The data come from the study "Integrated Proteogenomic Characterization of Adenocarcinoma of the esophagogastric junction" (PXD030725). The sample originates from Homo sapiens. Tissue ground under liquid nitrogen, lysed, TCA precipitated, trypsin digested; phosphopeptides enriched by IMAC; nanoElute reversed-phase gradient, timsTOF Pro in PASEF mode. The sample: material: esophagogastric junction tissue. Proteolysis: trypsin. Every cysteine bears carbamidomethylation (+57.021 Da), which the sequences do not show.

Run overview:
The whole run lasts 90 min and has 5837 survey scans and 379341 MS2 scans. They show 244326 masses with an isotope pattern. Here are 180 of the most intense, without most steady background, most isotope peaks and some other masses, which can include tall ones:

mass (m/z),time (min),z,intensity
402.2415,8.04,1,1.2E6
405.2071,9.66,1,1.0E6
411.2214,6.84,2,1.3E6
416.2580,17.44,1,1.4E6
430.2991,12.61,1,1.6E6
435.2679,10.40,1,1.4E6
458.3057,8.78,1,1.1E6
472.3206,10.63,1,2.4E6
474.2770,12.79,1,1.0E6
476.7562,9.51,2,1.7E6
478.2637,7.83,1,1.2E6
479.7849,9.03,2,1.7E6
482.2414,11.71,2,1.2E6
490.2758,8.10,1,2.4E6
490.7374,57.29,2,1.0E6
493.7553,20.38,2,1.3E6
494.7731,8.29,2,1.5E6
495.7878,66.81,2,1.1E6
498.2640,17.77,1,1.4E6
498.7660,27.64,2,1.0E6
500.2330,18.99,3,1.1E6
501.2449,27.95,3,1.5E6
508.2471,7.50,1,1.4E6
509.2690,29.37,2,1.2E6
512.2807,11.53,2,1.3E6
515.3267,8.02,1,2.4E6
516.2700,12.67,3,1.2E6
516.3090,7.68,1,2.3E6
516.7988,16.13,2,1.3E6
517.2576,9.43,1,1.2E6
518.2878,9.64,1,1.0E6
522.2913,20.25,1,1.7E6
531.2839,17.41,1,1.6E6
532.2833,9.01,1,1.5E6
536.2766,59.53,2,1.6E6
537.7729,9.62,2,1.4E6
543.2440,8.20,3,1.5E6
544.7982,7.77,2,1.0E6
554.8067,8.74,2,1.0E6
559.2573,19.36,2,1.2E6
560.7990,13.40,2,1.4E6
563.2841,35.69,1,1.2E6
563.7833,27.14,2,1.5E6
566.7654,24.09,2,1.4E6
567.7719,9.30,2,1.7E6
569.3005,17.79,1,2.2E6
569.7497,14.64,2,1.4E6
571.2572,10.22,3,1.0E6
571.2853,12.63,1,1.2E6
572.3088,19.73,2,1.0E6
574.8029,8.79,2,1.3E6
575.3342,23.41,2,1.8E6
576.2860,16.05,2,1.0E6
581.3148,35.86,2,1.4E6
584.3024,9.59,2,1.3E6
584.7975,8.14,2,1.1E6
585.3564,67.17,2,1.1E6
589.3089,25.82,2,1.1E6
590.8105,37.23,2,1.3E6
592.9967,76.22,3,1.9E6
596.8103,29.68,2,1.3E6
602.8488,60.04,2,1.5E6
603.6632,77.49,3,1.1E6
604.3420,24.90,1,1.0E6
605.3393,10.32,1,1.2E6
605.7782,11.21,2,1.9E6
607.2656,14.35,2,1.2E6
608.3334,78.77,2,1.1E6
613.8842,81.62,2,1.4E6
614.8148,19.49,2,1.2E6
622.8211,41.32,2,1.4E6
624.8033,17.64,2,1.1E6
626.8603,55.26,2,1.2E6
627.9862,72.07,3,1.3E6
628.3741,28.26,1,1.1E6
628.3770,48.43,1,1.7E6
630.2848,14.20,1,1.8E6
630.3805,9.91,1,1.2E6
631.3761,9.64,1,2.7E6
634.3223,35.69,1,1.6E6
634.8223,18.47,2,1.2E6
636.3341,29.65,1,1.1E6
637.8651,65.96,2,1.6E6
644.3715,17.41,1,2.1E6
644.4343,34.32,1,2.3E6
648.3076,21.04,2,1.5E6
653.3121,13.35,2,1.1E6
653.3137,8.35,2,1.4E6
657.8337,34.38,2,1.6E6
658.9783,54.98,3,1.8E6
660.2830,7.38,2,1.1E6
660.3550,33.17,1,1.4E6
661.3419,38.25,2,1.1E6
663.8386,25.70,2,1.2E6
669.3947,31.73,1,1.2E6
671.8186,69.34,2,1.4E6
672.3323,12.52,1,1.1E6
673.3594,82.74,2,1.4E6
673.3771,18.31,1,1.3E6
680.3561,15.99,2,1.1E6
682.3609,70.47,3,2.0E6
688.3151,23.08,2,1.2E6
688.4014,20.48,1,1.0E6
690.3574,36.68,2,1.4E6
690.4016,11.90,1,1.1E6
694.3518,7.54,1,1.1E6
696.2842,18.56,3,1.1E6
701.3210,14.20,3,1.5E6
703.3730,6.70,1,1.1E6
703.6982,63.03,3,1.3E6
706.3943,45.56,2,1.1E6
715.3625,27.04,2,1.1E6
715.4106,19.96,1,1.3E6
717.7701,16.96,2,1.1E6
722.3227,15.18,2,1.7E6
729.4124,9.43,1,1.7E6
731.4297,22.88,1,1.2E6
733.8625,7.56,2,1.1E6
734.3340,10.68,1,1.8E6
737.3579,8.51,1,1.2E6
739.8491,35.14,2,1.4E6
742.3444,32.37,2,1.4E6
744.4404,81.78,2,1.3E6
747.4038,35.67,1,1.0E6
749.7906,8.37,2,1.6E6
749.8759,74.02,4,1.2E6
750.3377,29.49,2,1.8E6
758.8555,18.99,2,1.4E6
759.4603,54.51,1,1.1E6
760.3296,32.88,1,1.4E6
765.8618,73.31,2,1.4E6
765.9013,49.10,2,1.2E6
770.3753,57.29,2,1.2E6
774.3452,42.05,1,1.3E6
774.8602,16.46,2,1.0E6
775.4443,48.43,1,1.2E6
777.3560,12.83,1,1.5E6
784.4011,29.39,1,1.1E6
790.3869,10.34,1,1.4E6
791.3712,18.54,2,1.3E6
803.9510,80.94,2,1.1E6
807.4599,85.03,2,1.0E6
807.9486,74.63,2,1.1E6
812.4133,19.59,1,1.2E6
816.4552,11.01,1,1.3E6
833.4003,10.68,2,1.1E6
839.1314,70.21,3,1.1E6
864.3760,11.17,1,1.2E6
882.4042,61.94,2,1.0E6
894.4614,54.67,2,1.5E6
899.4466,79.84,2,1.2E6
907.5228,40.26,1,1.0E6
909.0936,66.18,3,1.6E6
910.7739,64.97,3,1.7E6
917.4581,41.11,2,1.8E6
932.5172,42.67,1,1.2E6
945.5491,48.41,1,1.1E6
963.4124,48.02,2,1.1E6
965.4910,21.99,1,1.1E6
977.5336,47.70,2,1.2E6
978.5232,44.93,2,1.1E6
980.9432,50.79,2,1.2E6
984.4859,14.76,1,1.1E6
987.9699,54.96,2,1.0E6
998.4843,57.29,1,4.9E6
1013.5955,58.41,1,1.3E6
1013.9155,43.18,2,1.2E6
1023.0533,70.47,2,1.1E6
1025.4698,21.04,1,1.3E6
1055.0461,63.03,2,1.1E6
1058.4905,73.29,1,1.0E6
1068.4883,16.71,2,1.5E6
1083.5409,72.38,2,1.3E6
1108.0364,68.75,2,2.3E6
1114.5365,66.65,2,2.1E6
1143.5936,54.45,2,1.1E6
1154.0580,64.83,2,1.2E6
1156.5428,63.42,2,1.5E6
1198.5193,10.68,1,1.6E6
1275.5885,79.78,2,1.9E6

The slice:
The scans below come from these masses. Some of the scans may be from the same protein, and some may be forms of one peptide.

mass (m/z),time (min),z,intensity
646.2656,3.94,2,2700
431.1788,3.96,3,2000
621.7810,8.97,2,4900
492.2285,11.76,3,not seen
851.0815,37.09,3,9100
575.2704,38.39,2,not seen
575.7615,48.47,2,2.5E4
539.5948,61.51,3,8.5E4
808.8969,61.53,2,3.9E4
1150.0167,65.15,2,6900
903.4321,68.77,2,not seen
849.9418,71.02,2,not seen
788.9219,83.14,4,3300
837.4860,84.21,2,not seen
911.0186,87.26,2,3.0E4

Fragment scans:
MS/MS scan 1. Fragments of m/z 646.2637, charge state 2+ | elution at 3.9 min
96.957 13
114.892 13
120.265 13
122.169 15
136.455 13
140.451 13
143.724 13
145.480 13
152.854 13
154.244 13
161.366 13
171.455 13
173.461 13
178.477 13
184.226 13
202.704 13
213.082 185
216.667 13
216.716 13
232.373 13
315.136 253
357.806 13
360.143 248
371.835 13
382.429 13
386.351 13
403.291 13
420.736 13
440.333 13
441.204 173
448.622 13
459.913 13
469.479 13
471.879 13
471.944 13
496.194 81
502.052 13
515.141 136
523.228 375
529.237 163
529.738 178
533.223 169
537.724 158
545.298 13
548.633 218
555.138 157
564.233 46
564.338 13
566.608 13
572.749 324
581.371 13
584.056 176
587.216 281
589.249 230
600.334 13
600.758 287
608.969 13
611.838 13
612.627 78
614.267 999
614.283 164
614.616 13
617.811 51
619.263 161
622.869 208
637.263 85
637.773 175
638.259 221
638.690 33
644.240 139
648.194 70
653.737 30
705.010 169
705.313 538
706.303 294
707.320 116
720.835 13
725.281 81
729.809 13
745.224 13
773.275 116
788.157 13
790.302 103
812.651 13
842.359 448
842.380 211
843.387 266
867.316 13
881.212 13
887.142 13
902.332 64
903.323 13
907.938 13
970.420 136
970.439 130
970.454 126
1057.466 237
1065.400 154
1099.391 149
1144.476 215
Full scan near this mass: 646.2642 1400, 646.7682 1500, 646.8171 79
Putative peptide: M(+15.99)SSGAHGEEGSAR
Chance of being right: 0.98
Protein: Cytochrome c oxidase subunit 6A1, mitochondrial (COX6A1, P12074)
Fragment ions: 705.313: y(7), 842.380: y(8), 970.439: y(10), 1057.466: y(11), 529.237: y(11)²⁺, 1144.476: y(12), 572.749: y(12)²⁺, 587.216: b(6), 644.240: b(7), 773.275: b(8), 902.332: b(9), 564.233: y(12)-NH3²⁺, 1099.391: b(12)-H2O, 614.267: parent-CH4SO²⁺, 637.263: parent-H2O²⁺, 529.738: y(11)²⁺ 13C

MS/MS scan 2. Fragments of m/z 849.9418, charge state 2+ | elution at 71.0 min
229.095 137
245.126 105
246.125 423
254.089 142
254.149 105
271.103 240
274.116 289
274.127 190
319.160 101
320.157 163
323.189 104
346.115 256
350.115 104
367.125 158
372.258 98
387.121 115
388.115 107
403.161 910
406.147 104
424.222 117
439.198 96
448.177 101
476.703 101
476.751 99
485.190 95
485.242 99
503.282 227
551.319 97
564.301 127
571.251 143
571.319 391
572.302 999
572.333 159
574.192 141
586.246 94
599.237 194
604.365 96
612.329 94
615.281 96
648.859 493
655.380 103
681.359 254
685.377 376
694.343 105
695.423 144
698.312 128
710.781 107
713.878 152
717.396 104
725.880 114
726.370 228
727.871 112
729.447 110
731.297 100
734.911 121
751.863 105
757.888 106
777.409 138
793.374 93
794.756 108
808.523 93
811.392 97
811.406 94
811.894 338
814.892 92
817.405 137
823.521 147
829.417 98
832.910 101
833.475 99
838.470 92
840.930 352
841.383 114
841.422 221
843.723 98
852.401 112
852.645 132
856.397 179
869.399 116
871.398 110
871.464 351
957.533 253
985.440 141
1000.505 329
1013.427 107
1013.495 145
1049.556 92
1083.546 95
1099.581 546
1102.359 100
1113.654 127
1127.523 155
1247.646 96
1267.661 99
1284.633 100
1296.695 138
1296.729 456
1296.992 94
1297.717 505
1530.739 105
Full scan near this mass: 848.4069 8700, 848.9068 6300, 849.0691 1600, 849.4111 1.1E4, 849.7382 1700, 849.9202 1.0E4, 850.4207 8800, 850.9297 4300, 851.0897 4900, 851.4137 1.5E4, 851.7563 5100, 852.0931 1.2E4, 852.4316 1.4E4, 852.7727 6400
Putative peptide: CIEPELNNLIALGDK
Chance of being right: 0.99
Protein: Exocyst complex component 1 (EXOC1, Q9NV70)
Fragment ions: 319.160: y(3), 503.282: y(5), 729.447: y(7), 957.533: y(9), 1296.729: y(12), 648.859: y(12)²⁺, 403.161: b(3), 856.397: b(7), 246.125: a(2), 840.930: parent-H2O²⁺, 841.422: parent-NH3²⁺, 681.359: internal PELNNL

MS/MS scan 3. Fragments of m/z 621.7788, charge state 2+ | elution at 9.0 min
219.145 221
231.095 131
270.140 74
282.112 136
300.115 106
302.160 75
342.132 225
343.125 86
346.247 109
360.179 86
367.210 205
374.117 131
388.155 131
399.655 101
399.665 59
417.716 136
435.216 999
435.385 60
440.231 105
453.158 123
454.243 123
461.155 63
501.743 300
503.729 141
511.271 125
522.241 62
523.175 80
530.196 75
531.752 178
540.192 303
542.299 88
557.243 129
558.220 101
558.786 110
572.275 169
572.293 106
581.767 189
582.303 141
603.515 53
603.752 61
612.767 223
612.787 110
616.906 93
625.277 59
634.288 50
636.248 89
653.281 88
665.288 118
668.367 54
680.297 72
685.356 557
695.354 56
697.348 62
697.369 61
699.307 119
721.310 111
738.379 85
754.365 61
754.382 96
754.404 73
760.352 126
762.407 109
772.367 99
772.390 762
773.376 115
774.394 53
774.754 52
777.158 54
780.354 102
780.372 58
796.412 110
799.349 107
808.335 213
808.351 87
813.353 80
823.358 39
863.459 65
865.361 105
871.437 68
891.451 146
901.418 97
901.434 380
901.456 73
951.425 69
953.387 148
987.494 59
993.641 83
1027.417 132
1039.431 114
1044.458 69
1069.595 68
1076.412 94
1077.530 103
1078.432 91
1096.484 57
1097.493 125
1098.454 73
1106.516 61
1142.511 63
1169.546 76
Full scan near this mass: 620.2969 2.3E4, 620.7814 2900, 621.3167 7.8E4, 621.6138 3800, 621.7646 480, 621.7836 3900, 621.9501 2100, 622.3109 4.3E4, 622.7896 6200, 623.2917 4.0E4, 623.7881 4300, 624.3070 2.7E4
Putative peptide: (-17.03)-QETESLHGSSGK
Chance of being right: 0.99
Protein: Exocyst complex component 1 (EXOC1, Q9NV70)
Fragment ions: 435.216: y(5), 572.275: y(6), 685.356: y(7), 772.390: y(8), 901.434: y(9), 501.743: y(10)²⁺, 342.132: b(3), 808.351: b(7), 865.361: b(8), 1039.431: b(10), 360.179: y(4)-H2O, 754.382: y(8)-H2O, 453.158: b(4)-H2O, 540.192: b(5)-H2O, 653.281: b(6)-H2O, 1078.432: b(11)-H2O, 612.767: parent-H2O²⁺

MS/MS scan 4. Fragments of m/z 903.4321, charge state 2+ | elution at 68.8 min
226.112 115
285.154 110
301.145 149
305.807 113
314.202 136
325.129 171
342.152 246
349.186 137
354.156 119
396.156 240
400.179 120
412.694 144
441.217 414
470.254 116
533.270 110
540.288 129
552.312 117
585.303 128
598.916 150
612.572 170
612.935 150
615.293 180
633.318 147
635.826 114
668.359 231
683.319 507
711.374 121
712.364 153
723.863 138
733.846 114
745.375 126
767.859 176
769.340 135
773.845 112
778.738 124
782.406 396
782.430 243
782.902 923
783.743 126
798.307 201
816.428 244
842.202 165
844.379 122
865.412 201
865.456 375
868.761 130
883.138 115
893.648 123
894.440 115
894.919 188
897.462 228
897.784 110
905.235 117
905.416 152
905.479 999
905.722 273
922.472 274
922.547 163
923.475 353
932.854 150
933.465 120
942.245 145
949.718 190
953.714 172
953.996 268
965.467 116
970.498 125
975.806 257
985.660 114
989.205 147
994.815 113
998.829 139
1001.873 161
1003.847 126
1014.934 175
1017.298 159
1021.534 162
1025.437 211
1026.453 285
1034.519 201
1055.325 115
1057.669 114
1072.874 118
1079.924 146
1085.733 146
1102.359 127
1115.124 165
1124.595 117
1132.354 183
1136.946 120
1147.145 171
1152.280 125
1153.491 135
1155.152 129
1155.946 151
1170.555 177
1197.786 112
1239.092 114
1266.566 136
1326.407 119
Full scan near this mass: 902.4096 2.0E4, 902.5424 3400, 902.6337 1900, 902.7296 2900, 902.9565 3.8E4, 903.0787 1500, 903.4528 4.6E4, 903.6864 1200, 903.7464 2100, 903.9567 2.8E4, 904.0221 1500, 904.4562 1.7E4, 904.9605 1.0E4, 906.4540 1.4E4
Putative peptide: HLCEEENLLQVVWH
Chance of being right: 0.50
Competing matches: other (0.50)
Protein: Exocyst complex component 1 (EXOC1, Q9NV70), if the peptide is right
Fragment ions: 342.152: y(2), 441.217: y(3), 540.288: y(4), 668.359: y(5), 798.307: b(6), 1025.437: b(8), 1266.566: b(10), 683.319: b(11)²⁺, 769.340: y(12)-H2O²⁺, 723.863: b(12)-H2O²⁺, 894.440: parent-H2O²⁺, 894.919: parent-NH3²⁺

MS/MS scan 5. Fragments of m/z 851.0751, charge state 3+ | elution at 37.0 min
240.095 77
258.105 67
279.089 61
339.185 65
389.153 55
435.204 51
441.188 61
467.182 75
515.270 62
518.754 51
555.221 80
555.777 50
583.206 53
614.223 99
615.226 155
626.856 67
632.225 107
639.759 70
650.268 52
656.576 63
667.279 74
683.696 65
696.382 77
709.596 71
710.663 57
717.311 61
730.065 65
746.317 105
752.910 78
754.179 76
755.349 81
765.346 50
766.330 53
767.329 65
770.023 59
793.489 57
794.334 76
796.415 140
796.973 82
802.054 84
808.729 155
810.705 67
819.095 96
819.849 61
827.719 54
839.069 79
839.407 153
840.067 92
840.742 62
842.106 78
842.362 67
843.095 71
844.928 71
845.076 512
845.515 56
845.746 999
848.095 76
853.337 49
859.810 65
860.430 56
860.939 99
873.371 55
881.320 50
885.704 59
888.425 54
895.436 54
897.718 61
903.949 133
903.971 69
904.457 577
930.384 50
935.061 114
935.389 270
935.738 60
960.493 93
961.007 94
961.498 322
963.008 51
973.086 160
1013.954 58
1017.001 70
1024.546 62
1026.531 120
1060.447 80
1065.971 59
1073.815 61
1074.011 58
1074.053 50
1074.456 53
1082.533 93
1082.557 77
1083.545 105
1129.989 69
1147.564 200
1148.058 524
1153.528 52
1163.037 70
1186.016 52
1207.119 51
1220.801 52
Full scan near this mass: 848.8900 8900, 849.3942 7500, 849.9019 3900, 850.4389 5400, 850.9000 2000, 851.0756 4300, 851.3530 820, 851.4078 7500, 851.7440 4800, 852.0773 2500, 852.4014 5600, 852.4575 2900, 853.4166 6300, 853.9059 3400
Putative peptide: EQMDQISESNHLIHLSNTNNVK
Chance of being right: 0.90
Protein: Exocyst complex component 1 (EXOC1, Q9NV70)
Fragment ions: 1026.531: y(9), 626.856: y(11)²⁺, 860.430: y(15)²⁺, 903.949: y(16)²⁺, 960.493: y(17)²⁺, 1024.546: y(18)²⁺, 1147.564: y(20)²⁺, 258.105: b(2), 389.153: b(3), 632.225: b(5), 650.268: b(11)²⁺, 888.425: b(15)²⁺, 1153.528: b(20)²⁺, 895.436: y(16)-NH3²⁺, 240.095: b(2)-H2O, 614.223: b(5)-H2O, 845.076: parent-H2O³⁺, 860.939: y(15)²⁺ 13C, 1148.058: y(20)²⁺ 13C

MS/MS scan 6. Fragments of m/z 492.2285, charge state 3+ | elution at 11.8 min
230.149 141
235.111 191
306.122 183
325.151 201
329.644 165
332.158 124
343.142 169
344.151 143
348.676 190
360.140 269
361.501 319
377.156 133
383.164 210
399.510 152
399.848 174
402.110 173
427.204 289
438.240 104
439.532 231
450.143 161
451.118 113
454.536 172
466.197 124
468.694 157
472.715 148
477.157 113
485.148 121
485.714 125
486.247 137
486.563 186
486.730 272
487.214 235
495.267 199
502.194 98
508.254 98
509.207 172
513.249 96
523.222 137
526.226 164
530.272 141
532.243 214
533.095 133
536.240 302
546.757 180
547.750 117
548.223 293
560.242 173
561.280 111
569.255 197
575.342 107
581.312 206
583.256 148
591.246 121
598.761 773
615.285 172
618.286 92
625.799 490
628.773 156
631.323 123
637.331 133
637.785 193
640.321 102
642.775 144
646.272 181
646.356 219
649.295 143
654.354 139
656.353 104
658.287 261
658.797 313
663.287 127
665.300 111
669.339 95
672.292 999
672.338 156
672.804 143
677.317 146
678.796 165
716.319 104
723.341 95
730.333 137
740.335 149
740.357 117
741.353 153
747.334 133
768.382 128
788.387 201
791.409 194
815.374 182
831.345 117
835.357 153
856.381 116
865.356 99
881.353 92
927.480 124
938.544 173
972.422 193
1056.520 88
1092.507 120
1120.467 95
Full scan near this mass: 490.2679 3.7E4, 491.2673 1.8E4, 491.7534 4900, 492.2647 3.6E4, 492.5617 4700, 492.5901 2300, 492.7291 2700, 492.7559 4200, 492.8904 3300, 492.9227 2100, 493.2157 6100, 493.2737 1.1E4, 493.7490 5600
Putative peptide: SHHGEHERPEFI
Chance of being right: 0.99
Protein: Cytochrome c oxidase subunit 6A1, mitochondrial (COX6A1, P12074)
Fragment ions: 927.480: y(7), 1056.520: y(8), 625.799: y(10)²⁺, 548.223: b(5), 343.142: b(6)²⁺, 485.714: b(8)²⁺, 598.761: b(10)²⁺, 672.292: b(11)²⁺, 344.151: b(3)-H2O, 663.287: b(11)-H2O²⁺, 486.563: parent-NH3³⁺

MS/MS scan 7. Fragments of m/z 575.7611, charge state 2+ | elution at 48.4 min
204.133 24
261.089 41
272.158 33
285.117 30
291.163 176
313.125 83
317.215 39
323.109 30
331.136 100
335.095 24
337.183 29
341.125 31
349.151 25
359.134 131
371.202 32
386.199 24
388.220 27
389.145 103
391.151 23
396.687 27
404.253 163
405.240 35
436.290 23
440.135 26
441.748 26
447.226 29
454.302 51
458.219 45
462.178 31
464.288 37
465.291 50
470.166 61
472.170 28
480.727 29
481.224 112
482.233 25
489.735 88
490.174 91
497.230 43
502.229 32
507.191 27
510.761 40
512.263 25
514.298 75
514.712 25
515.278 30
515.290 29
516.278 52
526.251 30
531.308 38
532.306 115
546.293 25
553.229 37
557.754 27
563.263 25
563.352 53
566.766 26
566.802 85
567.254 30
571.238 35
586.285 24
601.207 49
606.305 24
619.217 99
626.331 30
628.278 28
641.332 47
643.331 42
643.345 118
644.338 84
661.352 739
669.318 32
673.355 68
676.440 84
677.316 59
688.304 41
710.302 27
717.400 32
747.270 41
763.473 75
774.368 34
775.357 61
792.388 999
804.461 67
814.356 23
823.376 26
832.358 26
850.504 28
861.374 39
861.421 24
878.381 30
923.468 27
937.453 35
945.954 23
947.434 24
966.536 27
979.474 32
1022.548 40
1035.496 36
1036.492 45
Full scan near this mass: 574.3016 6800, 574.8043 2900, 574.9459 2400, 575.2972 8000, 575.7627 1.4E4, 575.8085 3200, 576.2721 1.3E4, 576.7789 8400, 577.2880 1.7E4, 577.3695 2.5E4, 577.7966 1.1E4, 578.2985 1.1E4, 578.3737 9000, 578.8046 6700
Putative peptide: N(+0.98)GWMEQISGK
Chance of being right: 0.99
Protein: Heterochromatin protein 1-binding protein 3 (HP1BP3, Q5SSJ5)
Fragment ions: 204.133: y(2), 291.163: y(3), 404.253: y(4), 532.306: y(5), 661.352: y(6), 792.388: y(7), 489.735: y(8)²⁺, 1035.496: y(9), 359.134: b(3), 490.174: b(4), 619.217: b(5), 747.270: b(6), 514.298: y(5)-H2O, 515.278: y(5)-NH3, 643.345: y(6)-H2O, 774.368: y(7)-H2O, 775.357: y(7)-NH3, 480.727: y(8)-H2O²⁺, 481.224: y(8)-NH3²⁺, 341.125: b(3)-H2O, 472.170: b(4)-H2O, 601.207: b(5)-H2O, 331.136: a(3), 462.178: a(4), 566.766: parent-H2O²⁺, 567.254: parent-NH3²⁺, 261.089: internal ME, 386.199: internal QISG, 389.145: internal MEQ, 458.219: internal EQIS, 502.229: internal MEQI, 1036.492: y(9) 13C

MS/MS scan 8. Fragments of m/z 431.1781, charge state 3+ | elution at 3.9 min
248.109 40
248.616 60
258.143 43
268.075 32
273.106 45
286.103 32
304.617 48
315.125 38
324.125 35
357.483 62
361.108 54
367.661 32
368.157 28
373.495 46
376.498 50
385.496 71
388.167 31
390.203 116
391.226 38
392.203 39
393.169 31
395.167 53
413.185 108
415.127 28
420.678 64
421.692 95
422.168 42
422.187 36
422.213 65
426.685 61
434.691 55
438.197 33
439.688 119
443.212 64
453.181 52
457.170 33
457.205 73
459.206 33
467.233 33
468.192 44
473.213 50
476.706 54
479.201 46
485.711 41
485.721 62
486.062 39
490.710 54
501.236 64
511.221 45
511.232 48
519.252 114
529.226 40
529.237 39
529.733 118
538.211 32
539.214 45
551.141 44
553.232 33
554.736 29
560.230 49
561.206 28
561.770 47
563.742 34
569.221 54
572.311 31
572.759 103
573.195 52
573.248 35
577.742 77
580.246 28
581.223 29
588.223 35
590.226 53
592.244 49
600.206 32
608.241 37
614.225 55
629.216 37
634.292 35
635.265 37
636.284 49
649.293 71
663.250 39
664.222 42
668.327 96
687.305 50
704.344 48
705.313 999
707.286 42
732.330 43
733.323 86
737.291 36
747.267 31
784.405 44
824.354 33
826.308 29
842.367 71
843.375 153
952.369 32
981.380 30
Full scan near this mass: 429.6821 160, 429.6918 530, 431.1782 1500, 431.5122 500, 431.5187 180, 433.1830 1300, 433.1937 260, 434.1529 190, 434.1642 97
Same neutral mass as scan 1, at another charge and at about the same time. Recurring here: scan 1's y(7), y(8), y(11)²⁺ and y(12)²⁺.
Putative peptide: M(+15.99)SSGAHGEEGSAR
Chance of being right: 0.99
Protein: Cytochrome c oxidase subunit 6A1, mitochondrial (COX6A1, P12074)
Fragment ions: 390.203: y(4), 519.252: y(5), 705.313: y(7), 842.367: y(8), 421.692: y(8)²⁺, 457.205: y(9)²⁺, 485.721: y(10)²⁺, 529.237: y(11)²⁺, 572.759: y(12)²⁺, 501.236: y(5)-H2O, 687.305: y(7)-H2O, 824.354: y(8)-H2O, 413.185: y(8)-NH3²⁺, 476.706: y(10)-H2O²⁺, 563.742: y(12)-H2O²⁺, 569.221: b(6)-H2O, 580.246: b(7)-CH4SO, 395.167: internal AHGE

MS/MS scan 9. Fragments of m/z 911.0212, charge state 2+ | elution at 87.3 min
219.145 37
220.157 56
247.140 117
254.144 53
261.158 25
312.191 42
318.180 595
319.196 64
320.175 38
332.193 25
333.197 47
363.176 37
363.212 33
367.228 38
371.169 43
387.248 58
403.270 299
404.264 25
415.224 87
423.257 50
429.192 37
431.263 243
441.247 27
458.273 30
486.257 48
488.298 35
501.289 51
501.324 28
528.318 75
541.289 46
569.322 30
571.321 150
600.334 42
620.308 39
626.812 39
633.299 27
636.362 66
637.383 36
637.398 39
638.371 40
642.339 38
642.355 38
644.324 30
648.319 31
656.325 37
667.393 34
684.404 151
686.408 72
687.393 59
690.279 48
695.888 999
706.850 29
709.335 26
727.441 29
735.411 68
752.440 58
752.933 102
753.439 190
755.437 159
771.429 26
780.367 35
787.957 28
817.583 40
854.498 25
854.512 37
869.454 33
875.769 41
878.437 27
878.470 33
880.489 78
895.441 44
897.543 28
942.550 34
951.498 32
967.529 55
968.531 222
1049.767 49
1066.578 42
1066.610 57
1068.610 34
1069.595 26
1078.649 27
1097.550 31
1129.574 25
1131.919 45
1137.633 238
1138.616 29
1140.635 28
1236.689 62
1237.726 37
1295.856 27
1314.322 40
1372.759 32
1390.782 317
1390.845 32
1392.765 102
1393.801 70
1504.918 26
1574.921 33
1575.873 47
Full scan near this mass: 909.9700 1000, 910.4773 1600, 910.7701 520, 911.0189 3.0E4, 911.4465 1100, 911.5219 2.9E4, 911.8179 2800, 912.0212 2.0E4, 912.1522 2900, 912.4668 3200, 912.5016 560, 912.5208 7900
Putative peptide: FVALPGVAVSMLNVYLK
Chance of being right: 0.99
Protein: Cytochrome c oxidase subunit 6A1, mitochondrial (COX6A1, P12074)
Fragment ions: 423.257: y(3), 636.362: y(5), 880.489: y(7), 967.529: y(8), 1066.610: y(9), 1137.633: y(10), 569.322: y(10)²⁺, 1236.689: y(11), 1390.782: y(13), 695.888: y(13)²⁺, 752.440: y(14)²⁺, 1574.921: y(15), 787.957: y(15)²⁺, 247.140: b(2), 318.180: b(3), 431.263: b(4), 528.318: b(5), 684.404: b(7), 755.437: b(8), 854.512: b(9), 638.371: y(12)-H2O²⁺, 1372.759: y(13)-H2O, 219.145: a(2), 403.270: a(4)

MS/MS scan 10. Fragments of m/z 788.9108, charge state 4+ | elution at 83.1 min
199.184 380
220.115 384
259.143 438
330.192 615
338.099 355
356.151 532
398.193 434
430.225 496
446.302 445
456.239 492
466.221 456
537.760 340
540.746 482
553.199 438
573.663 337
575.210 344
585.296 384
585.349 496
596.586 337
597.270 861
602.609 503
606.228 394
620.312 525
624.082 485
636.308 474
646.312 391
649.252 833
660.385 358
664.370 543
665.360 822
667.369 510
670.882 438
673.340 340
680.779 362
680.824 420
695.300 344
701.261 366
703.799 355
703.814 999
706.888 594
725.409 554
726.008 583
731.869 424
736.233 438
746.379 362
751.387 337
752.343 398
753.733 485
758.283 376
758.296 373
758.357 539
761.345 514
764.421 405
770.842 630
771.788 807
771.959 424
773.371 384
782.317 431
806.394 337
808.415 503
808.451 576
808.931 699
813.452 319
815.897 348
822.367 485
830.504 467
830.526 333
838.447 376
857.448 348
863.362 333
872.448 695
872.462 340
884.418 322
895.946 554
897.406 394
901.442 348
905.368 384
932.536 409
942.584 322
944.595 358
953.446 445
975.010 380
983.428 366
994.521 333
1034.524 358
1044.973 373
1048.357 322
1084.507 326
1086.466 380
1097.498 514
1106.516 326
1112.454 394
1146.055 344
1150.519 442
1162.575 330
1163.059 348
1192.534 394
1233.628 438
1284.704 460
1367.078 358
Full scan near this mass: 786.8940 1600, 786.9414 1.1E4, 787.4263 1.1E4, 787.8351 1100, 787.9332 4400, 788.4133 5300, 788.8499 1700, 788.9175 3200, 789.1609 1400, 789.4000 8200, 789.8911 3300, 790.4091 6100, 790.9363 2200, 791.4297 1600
Putative peptide: MSHHVWTAQNVDPASFLSTTLGNVLVTVK
Chance of being right: 0.90
Protein: Exocyst complex component 1 (EXOC1, Q9NV70)
Fragment ions: 446.302: y(4), 942.584: y(9), 1192.534: b(10), 646.312: b(11)²⁺, 703.814: b(12)²⁺, 752.343: b(13)²⁺, 1162.575: b(21)²⁺, 695.300: b(12)-NH3²⁺, 822.367: b(15)-H2O²⁺, 1097.498: b(20)-NH3²⁺

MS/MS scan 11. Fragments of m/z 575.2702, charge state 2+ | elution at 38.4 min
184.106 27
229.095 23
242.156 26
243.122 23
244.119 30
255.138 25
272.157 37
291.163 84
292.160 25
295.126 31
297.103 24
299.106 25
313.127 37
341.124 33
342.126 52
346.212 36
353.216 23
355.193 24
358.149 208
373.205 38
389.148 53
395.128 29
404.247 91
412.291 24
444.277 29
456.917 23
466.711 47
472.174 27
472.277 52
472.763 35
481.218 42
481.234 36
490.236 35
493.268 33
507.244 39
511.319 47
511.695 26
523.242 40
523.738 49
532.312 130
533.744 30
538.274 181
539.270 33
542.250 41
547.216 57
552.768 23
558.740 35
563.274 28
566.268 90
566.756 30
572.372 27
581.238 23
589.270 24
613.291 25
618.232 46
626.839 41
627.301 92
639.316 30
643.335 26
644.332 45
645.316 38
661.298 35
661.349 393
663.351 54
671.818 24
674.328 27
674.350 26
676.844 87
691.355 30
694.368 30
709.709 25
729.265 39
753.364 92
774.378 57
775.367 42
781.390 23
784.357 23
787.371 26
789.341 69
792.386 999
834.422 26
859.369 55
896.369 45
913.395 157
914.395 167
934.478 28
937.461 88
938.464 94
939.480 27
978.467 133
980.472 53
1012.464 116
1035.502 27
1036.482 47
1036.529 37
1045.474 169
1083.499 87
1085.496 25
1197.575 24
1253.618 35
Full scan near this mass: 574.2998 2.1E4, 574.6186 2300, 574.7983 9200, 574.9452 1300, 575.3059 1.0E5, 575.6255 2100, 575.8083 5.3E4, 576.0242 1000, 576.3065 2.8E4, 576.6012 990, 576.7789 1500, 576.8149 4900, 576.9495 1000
Relative to scan 7, the neutral mass is about 0.98 Da lighter. The peaks in common include that scan's y(3), y(4), y(5), y(6), y(7) and y(9). Shifted by that mass: that scan's b(3) to 358.149, b(5) to 618.232.
Putative peptide: NGWMEQISGK
Chance of being right: 0.99
Protein: Heterochromatin protein 1-binding protein 3 (HP1BP3, Q5SSJ5)
Fragment ions: 291.163: y(3), 404.247: y(4), 532.312: y(5), 661.349: y(6), 792.386: y(7), 978.467: y(8), 1035.502: y(9), 358.149: b(3), 618.232: b(5), 859.369: b(7), 643.335: y(6)-H2O, 644.332: y(6)-NH3, 774.378: y(7)-H2O, 775.367: y(7)-NH3, 481.218: y(8)-NH3²⁺, 341.124: b(3)-NH3, 729.265: b(6)-NH3, 566.268: parent-H2O²⁺, 566.756: parent-NH3²⁺, 389.148: internal MEQ
Probable co-eluting peptide: TTGLVGLAVCNTPHER (3+), giving 373.205: b(4), 472.277: b(5), 538.274: y(4), 639.316: y(5), 753.364: y(6), 913.395: y(7), 1012.464: y(8), 1083.499: y(9)

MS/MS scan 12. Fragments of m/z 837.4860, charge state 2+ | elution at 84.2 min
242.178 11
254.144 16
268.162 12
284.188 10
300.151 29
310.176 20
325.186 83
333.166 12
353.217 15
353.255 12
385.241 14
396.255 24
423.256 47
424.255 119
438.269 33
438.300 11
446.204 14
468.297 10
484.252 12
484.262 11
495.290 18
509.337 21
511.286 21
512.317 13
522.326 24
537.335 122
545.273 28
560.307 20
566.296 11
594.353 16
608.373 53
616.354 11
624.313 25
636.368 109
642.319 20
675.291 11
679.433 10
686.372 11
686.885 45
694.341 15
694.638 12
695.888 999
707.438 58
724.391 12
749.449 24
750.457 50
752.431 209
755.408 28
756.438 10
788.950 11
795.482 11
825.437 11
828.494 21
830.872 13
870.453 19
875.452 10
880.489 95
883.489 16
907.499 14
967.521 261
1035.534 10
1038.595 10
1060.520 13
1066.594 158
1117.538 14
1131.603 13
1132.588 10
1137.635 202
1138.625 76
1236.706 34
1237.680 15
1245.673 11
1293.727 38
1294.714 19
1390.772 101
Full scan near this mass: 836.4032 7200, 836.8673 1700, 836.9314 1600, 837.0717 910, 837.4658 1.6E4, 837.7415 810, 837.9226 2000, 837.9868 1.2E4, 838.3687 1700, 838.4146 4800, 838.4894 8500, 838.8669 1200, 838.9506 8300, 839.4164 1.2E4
Compared with scan 9, this peptide measures about 147.07 Da lighter. Recurring here: that scan's y(7), y(8), y(9), y(10), y(11), y(13), y(13)²⁺ and y(14)²⁺. Moved by the same mass: that scan's b(7) to 537.335 (b(6) here), b(8) to 608.373 (b(7) here), b(9) to 707.438 (b(8) here).
Putative peptide: VALPGVAVSMLNVYLK
Chance of being right: 0.99
Protein: Cytochrome c oxidase subunit 6A1, mitochondrial (COX6A1, P12074)
Fragment ions: 423.256: y(3), 522.326: y(4), 636.368: y(5), 749.449: y(6), 880.489: y(7), 967.521: y(8), 484.262: y(8)²⁺, 1066.594: y(9), 1137.635: y(10), 1236.706: y(11), 1293.727: y(12), 1390.772: y(13), 695.888: y(13)²⁺, 752.431: y(14)²⁺, 438.269: b(5), 537.335: b(6), 608.373: b(7), 707.438: b(8), 1038.595: b(11), 560.307: y(10)-H2O²⁺, 686.885: y(13)-H2O²⁺, 907.499: b(10)-H2O, 268.162: internal LPG, 325.186: internal PGVA, 424.255: internal PGVAV, 446.204: internal SMLN, 511.286: internal PGVAVS

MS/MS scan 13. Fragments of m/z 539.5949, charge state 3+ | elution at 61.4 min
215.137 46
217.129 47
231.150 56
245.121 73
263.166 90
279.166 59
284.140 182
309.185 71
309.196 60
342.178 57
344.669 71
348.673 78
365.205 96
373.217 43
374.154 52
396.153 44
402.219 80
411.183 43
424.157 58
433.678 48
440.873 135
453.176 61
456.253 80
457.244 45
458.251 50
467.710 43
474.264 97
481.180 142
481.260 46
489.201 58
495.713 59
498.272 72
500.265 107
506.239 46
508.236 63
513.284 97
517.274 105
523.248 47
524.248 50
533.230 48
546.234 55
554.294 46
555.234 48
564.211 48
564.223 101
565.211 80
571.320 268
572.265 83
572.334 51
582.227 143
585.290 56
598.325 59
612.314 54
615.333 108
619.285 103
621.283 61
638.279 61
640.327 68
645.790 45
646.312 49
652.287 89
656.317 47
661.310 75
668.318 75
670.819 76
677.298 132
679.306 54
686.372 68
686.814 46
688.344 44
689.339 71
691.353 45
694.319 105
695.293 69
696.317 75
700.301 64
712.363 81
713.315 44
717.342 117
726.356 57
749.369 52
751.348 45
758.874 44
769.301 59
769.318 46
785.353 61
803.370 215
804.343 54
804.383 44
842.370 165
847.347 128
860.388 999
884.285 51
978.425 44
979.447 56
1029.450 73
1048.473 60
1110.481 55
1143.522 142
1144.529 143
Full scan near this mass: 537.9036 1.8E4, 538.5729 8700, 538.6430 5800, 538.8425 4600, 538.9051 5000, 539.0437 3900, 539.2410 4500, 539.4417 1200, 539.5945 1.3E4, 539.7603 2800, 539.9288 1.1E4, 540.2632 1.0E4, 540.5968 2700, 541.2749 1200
Putative peptide: TKPFPWGDGNHTLF
Chance of being right: 0.99
Protein: Cytochrome c oxidase subunit 6A1, mitochondrial (COX6A1, P12074)
Fragment ions: 279.166: y(2), 517.274: y(4), 688.344: y(6), 344.669: y(6)²⁺, 803.370: y(7), 860.388: y(8), 1143.522: y(10), 572.265: y(10)²⁺, 645.790: y(11)²⁺, 694.319: y(12)²⁺, 474.264: b(4), 571.320: b(5), 619.285: b(11)²⁺, 726.356: b(13)²⁺, 785.353: y(7)-H2O, 842.370: y(8)-H2O, 1029.450: y(9)-NH3, 749.369: y(13)-H2O²⁺, 309.196: b(3)-H2O, 456.253: b(4)-H2O, 457.244: b(4)-NH3, 554.294: b(5)-NH3, 661.310: b(12)-NH3²⁺, 717.342: b(13)-H2O²⁺, 342.178: internal PFP, 424.157: internal DGNH, 700.301: internal PFPWGD, 1144.529: y(10) 13C

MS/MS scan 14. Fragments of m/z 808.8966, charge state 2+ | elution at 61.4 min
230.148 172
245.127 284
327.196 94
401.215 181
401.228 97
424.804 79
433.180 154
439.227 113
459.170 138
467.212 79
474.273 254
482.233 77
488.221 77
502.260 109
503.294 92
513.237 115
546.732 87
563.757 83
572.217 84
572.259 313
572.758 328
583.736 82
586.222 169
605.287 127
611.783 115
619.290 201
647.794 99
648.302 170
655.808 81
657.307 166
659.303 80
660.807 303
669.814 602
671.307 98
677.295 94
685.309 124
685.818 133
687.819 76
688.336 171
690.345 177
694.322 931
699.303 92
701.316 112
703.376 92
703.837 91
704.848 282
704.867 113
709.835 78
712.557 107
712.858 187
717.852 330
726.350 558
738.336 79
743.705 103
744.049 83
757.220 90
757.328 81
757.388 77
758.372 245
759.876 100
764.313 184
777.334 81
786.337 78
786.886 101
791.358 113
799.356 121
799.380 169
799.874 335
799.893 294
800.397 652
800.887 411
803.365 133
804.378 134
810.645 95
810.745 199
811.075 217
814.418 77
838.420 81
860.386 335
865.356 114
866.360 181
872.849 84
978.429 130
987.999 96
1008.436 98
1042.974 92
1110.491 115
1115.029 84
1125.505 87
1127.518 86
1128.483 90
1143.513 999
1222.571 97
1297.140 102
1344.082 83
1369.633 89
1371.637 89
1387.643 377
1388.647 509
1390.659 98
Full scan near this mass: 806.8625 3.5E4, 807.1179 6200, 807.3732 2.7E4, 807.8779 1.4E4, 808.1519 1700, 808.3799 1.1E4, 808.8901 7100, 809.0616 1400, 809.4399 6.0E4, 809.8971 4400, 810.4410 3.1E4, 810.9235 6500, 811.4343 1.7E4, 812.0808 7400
Same neutral mass as scan 13, at another charge and at about the same time. Shared peaks include that scan's b(11)²⁺, b(13)²⁺, y(6), y(7), y(8), y(10), y(10)²⁺ and y(12)²⁺.
Putative peptide: TKPFPWGDGNHTLF
Chance of being right: 0.99
Protein: Cytochrome c oxidase subunit 6A1, mitochondrial (COX6A1, P12074)
Fragment ions: 688.336: y(6), 803.365: y(7), 860.386: y(8), 1143.513: y(10), 572.259: y(10)²⁺, 1387.643: y(12), 694.322: y(12)²⁺, 758.372: y(13)²⁺, 230.148: b(2), 327.196: b(3), 474.273: b(4), 757.388: b(6), 814.418: b(7), 619.290: b(11)²⁺, 669.814: b(12)²⁺, 726.350: b(13)²⁺, 671.307: y(6)-NH3, 786.337: y(7)-NH3, 1125.505: y(10)-H2O, 563.757: y(10)-NH3²⁺, 1369.633: y(12)-H2O, 685.309: y(12)-H2O²⁺, 685.818: y(12)-NH3²⁺, 660.807: b(12)-H2O²⁺, 717.852: b(13)-NH3²⁺, 799.893: parent-H2O²⁺, 800.397: parent-NH3²⁺, 245.127: internal PF, 572.758: y(10)²⁺ 13C, 1388.647: y(12) 13C

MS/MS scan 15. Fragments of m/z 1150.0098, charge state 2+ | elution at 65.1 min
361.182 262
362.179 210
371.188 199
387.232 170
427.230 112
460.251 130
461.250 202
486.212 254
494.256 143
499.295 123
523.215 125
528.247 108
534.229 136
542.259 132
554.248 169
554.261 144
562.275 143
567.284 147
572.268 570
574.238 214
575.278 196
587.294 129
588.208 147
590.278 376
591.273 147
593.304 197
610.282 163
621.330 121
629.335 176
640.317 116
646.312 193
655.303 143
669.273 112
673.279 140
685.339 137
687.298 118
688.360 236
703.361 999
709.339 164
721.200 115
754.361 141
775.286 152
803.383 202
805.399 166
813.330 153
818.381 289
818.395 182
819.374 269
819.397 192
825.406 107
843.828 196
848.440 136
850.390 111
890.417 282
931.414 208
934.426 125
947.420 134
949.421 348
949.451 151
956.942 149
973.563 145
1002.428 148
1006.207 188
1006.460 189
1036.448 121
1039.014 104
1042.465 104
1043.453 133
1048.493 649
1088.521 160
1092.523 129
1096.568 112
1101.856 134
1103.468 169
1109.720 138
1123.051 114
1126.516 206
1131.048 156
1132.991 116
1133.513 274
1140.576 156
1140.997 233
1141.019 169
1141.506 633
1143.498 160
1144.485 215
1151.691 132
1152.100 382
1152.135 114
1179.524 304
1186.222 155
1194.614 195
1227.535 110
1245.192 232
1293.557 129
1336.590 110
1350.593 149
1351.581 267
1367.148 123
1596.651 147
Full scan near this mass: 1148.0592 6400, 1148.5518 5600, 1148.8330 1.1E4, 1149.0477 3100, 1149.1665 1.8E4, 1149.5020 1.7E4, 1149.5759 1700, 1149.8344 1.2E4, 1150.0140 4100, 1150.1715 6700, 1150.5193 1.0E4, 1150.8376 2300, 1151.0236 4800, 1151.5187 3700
Putative peptide: SQSSSLLDMGNMSASDLDVADR
Chance of being right: 0.99
Protein: Exocyst complex component 1 (EXOC1, Q9NV70)
Fragment ions: 361.182: y(3), 460.251: y(4), 575.278: y(5), 688.360: y(6), 803.383: y(7), 890.417: y(8), 1048.493: y(10), 1179.524: y(11), 1293.557: y(12), 1350.593: y(13), 1596.651: y(15), 1042.465: y(20)²⁺, 590.278: b(6), 703.361: b(7), 818.395: b(8), 949.421: b(9), 1006.460: b(10), 572.268: b(6)-H2O, 685.339: b(7)-H2O, 931.414: b(9)-H2O, 1103.468: b(11)-NH3, 1140.997: parent-H2O²⁺, 1141.506: parent-NH3²⁺, 819.397: b(8) 13C

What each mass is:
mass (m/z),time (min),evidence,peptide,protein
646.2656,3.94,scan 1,M(+15.99)SSGAHGEEGSAR,COX6A1
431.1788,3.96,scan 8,M(+15.99)SSGAHGEEGSAR,COX6A1
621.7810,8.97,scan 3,(-17.03)-QETESLHGSSGK,EXOC1
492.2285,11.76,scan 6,SHHGEHERPEFI,COX6A1
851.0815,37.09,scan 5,EQMDQISESNHLIHLSNTNNVK,EXOC1
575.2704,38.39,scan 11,NGWMEQISGK,HP1BP3
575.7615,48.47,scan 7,N(+0.98)GWMEQISGK,HP1BP3
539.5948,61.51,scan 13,TKPFPWGDGNHTLF,COX6A1
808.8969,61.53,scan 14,TKPFPWGDGNHTLF,COX6A1
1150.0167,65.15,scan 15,SQSSSLLDMGNMSASDLDVADR,EXOC1
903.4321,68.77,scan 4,HLCEEENLLQVVWH (only a guess),"EXOC1, if the peptide is right"
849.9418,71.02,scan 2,CIEPELNNLIALGDK,EXOC1
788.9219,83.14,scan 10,MSHHVWTAQNVDPASFLSTTLGNVLVTVK,EXOC1
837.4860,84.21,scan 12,VALPGVAVSMLNVYLK,COX6A1
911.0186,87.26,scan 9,FVALPGVAVSMLNVYLK,COX6A1

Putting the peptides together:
- Scans 1, 6, 8, 9, 12, 13 and 14: 5 peptides of Cytochrome c oxidase subunit 6A1, mitochondrial (COX6A1, P12074). These scans cover residues 24-36, 44-72 and 81-94 of its 109 residues.
- Scans 2, 3, 5, 10 and 15: 5 peptides of Exocyst complex component 1 (EXOC1, Q9NV70). These scans cover residues 247-268, 455-466, 487-508, 589-603 and 616-644 of its 894 residues. Scan 4 may belong here too.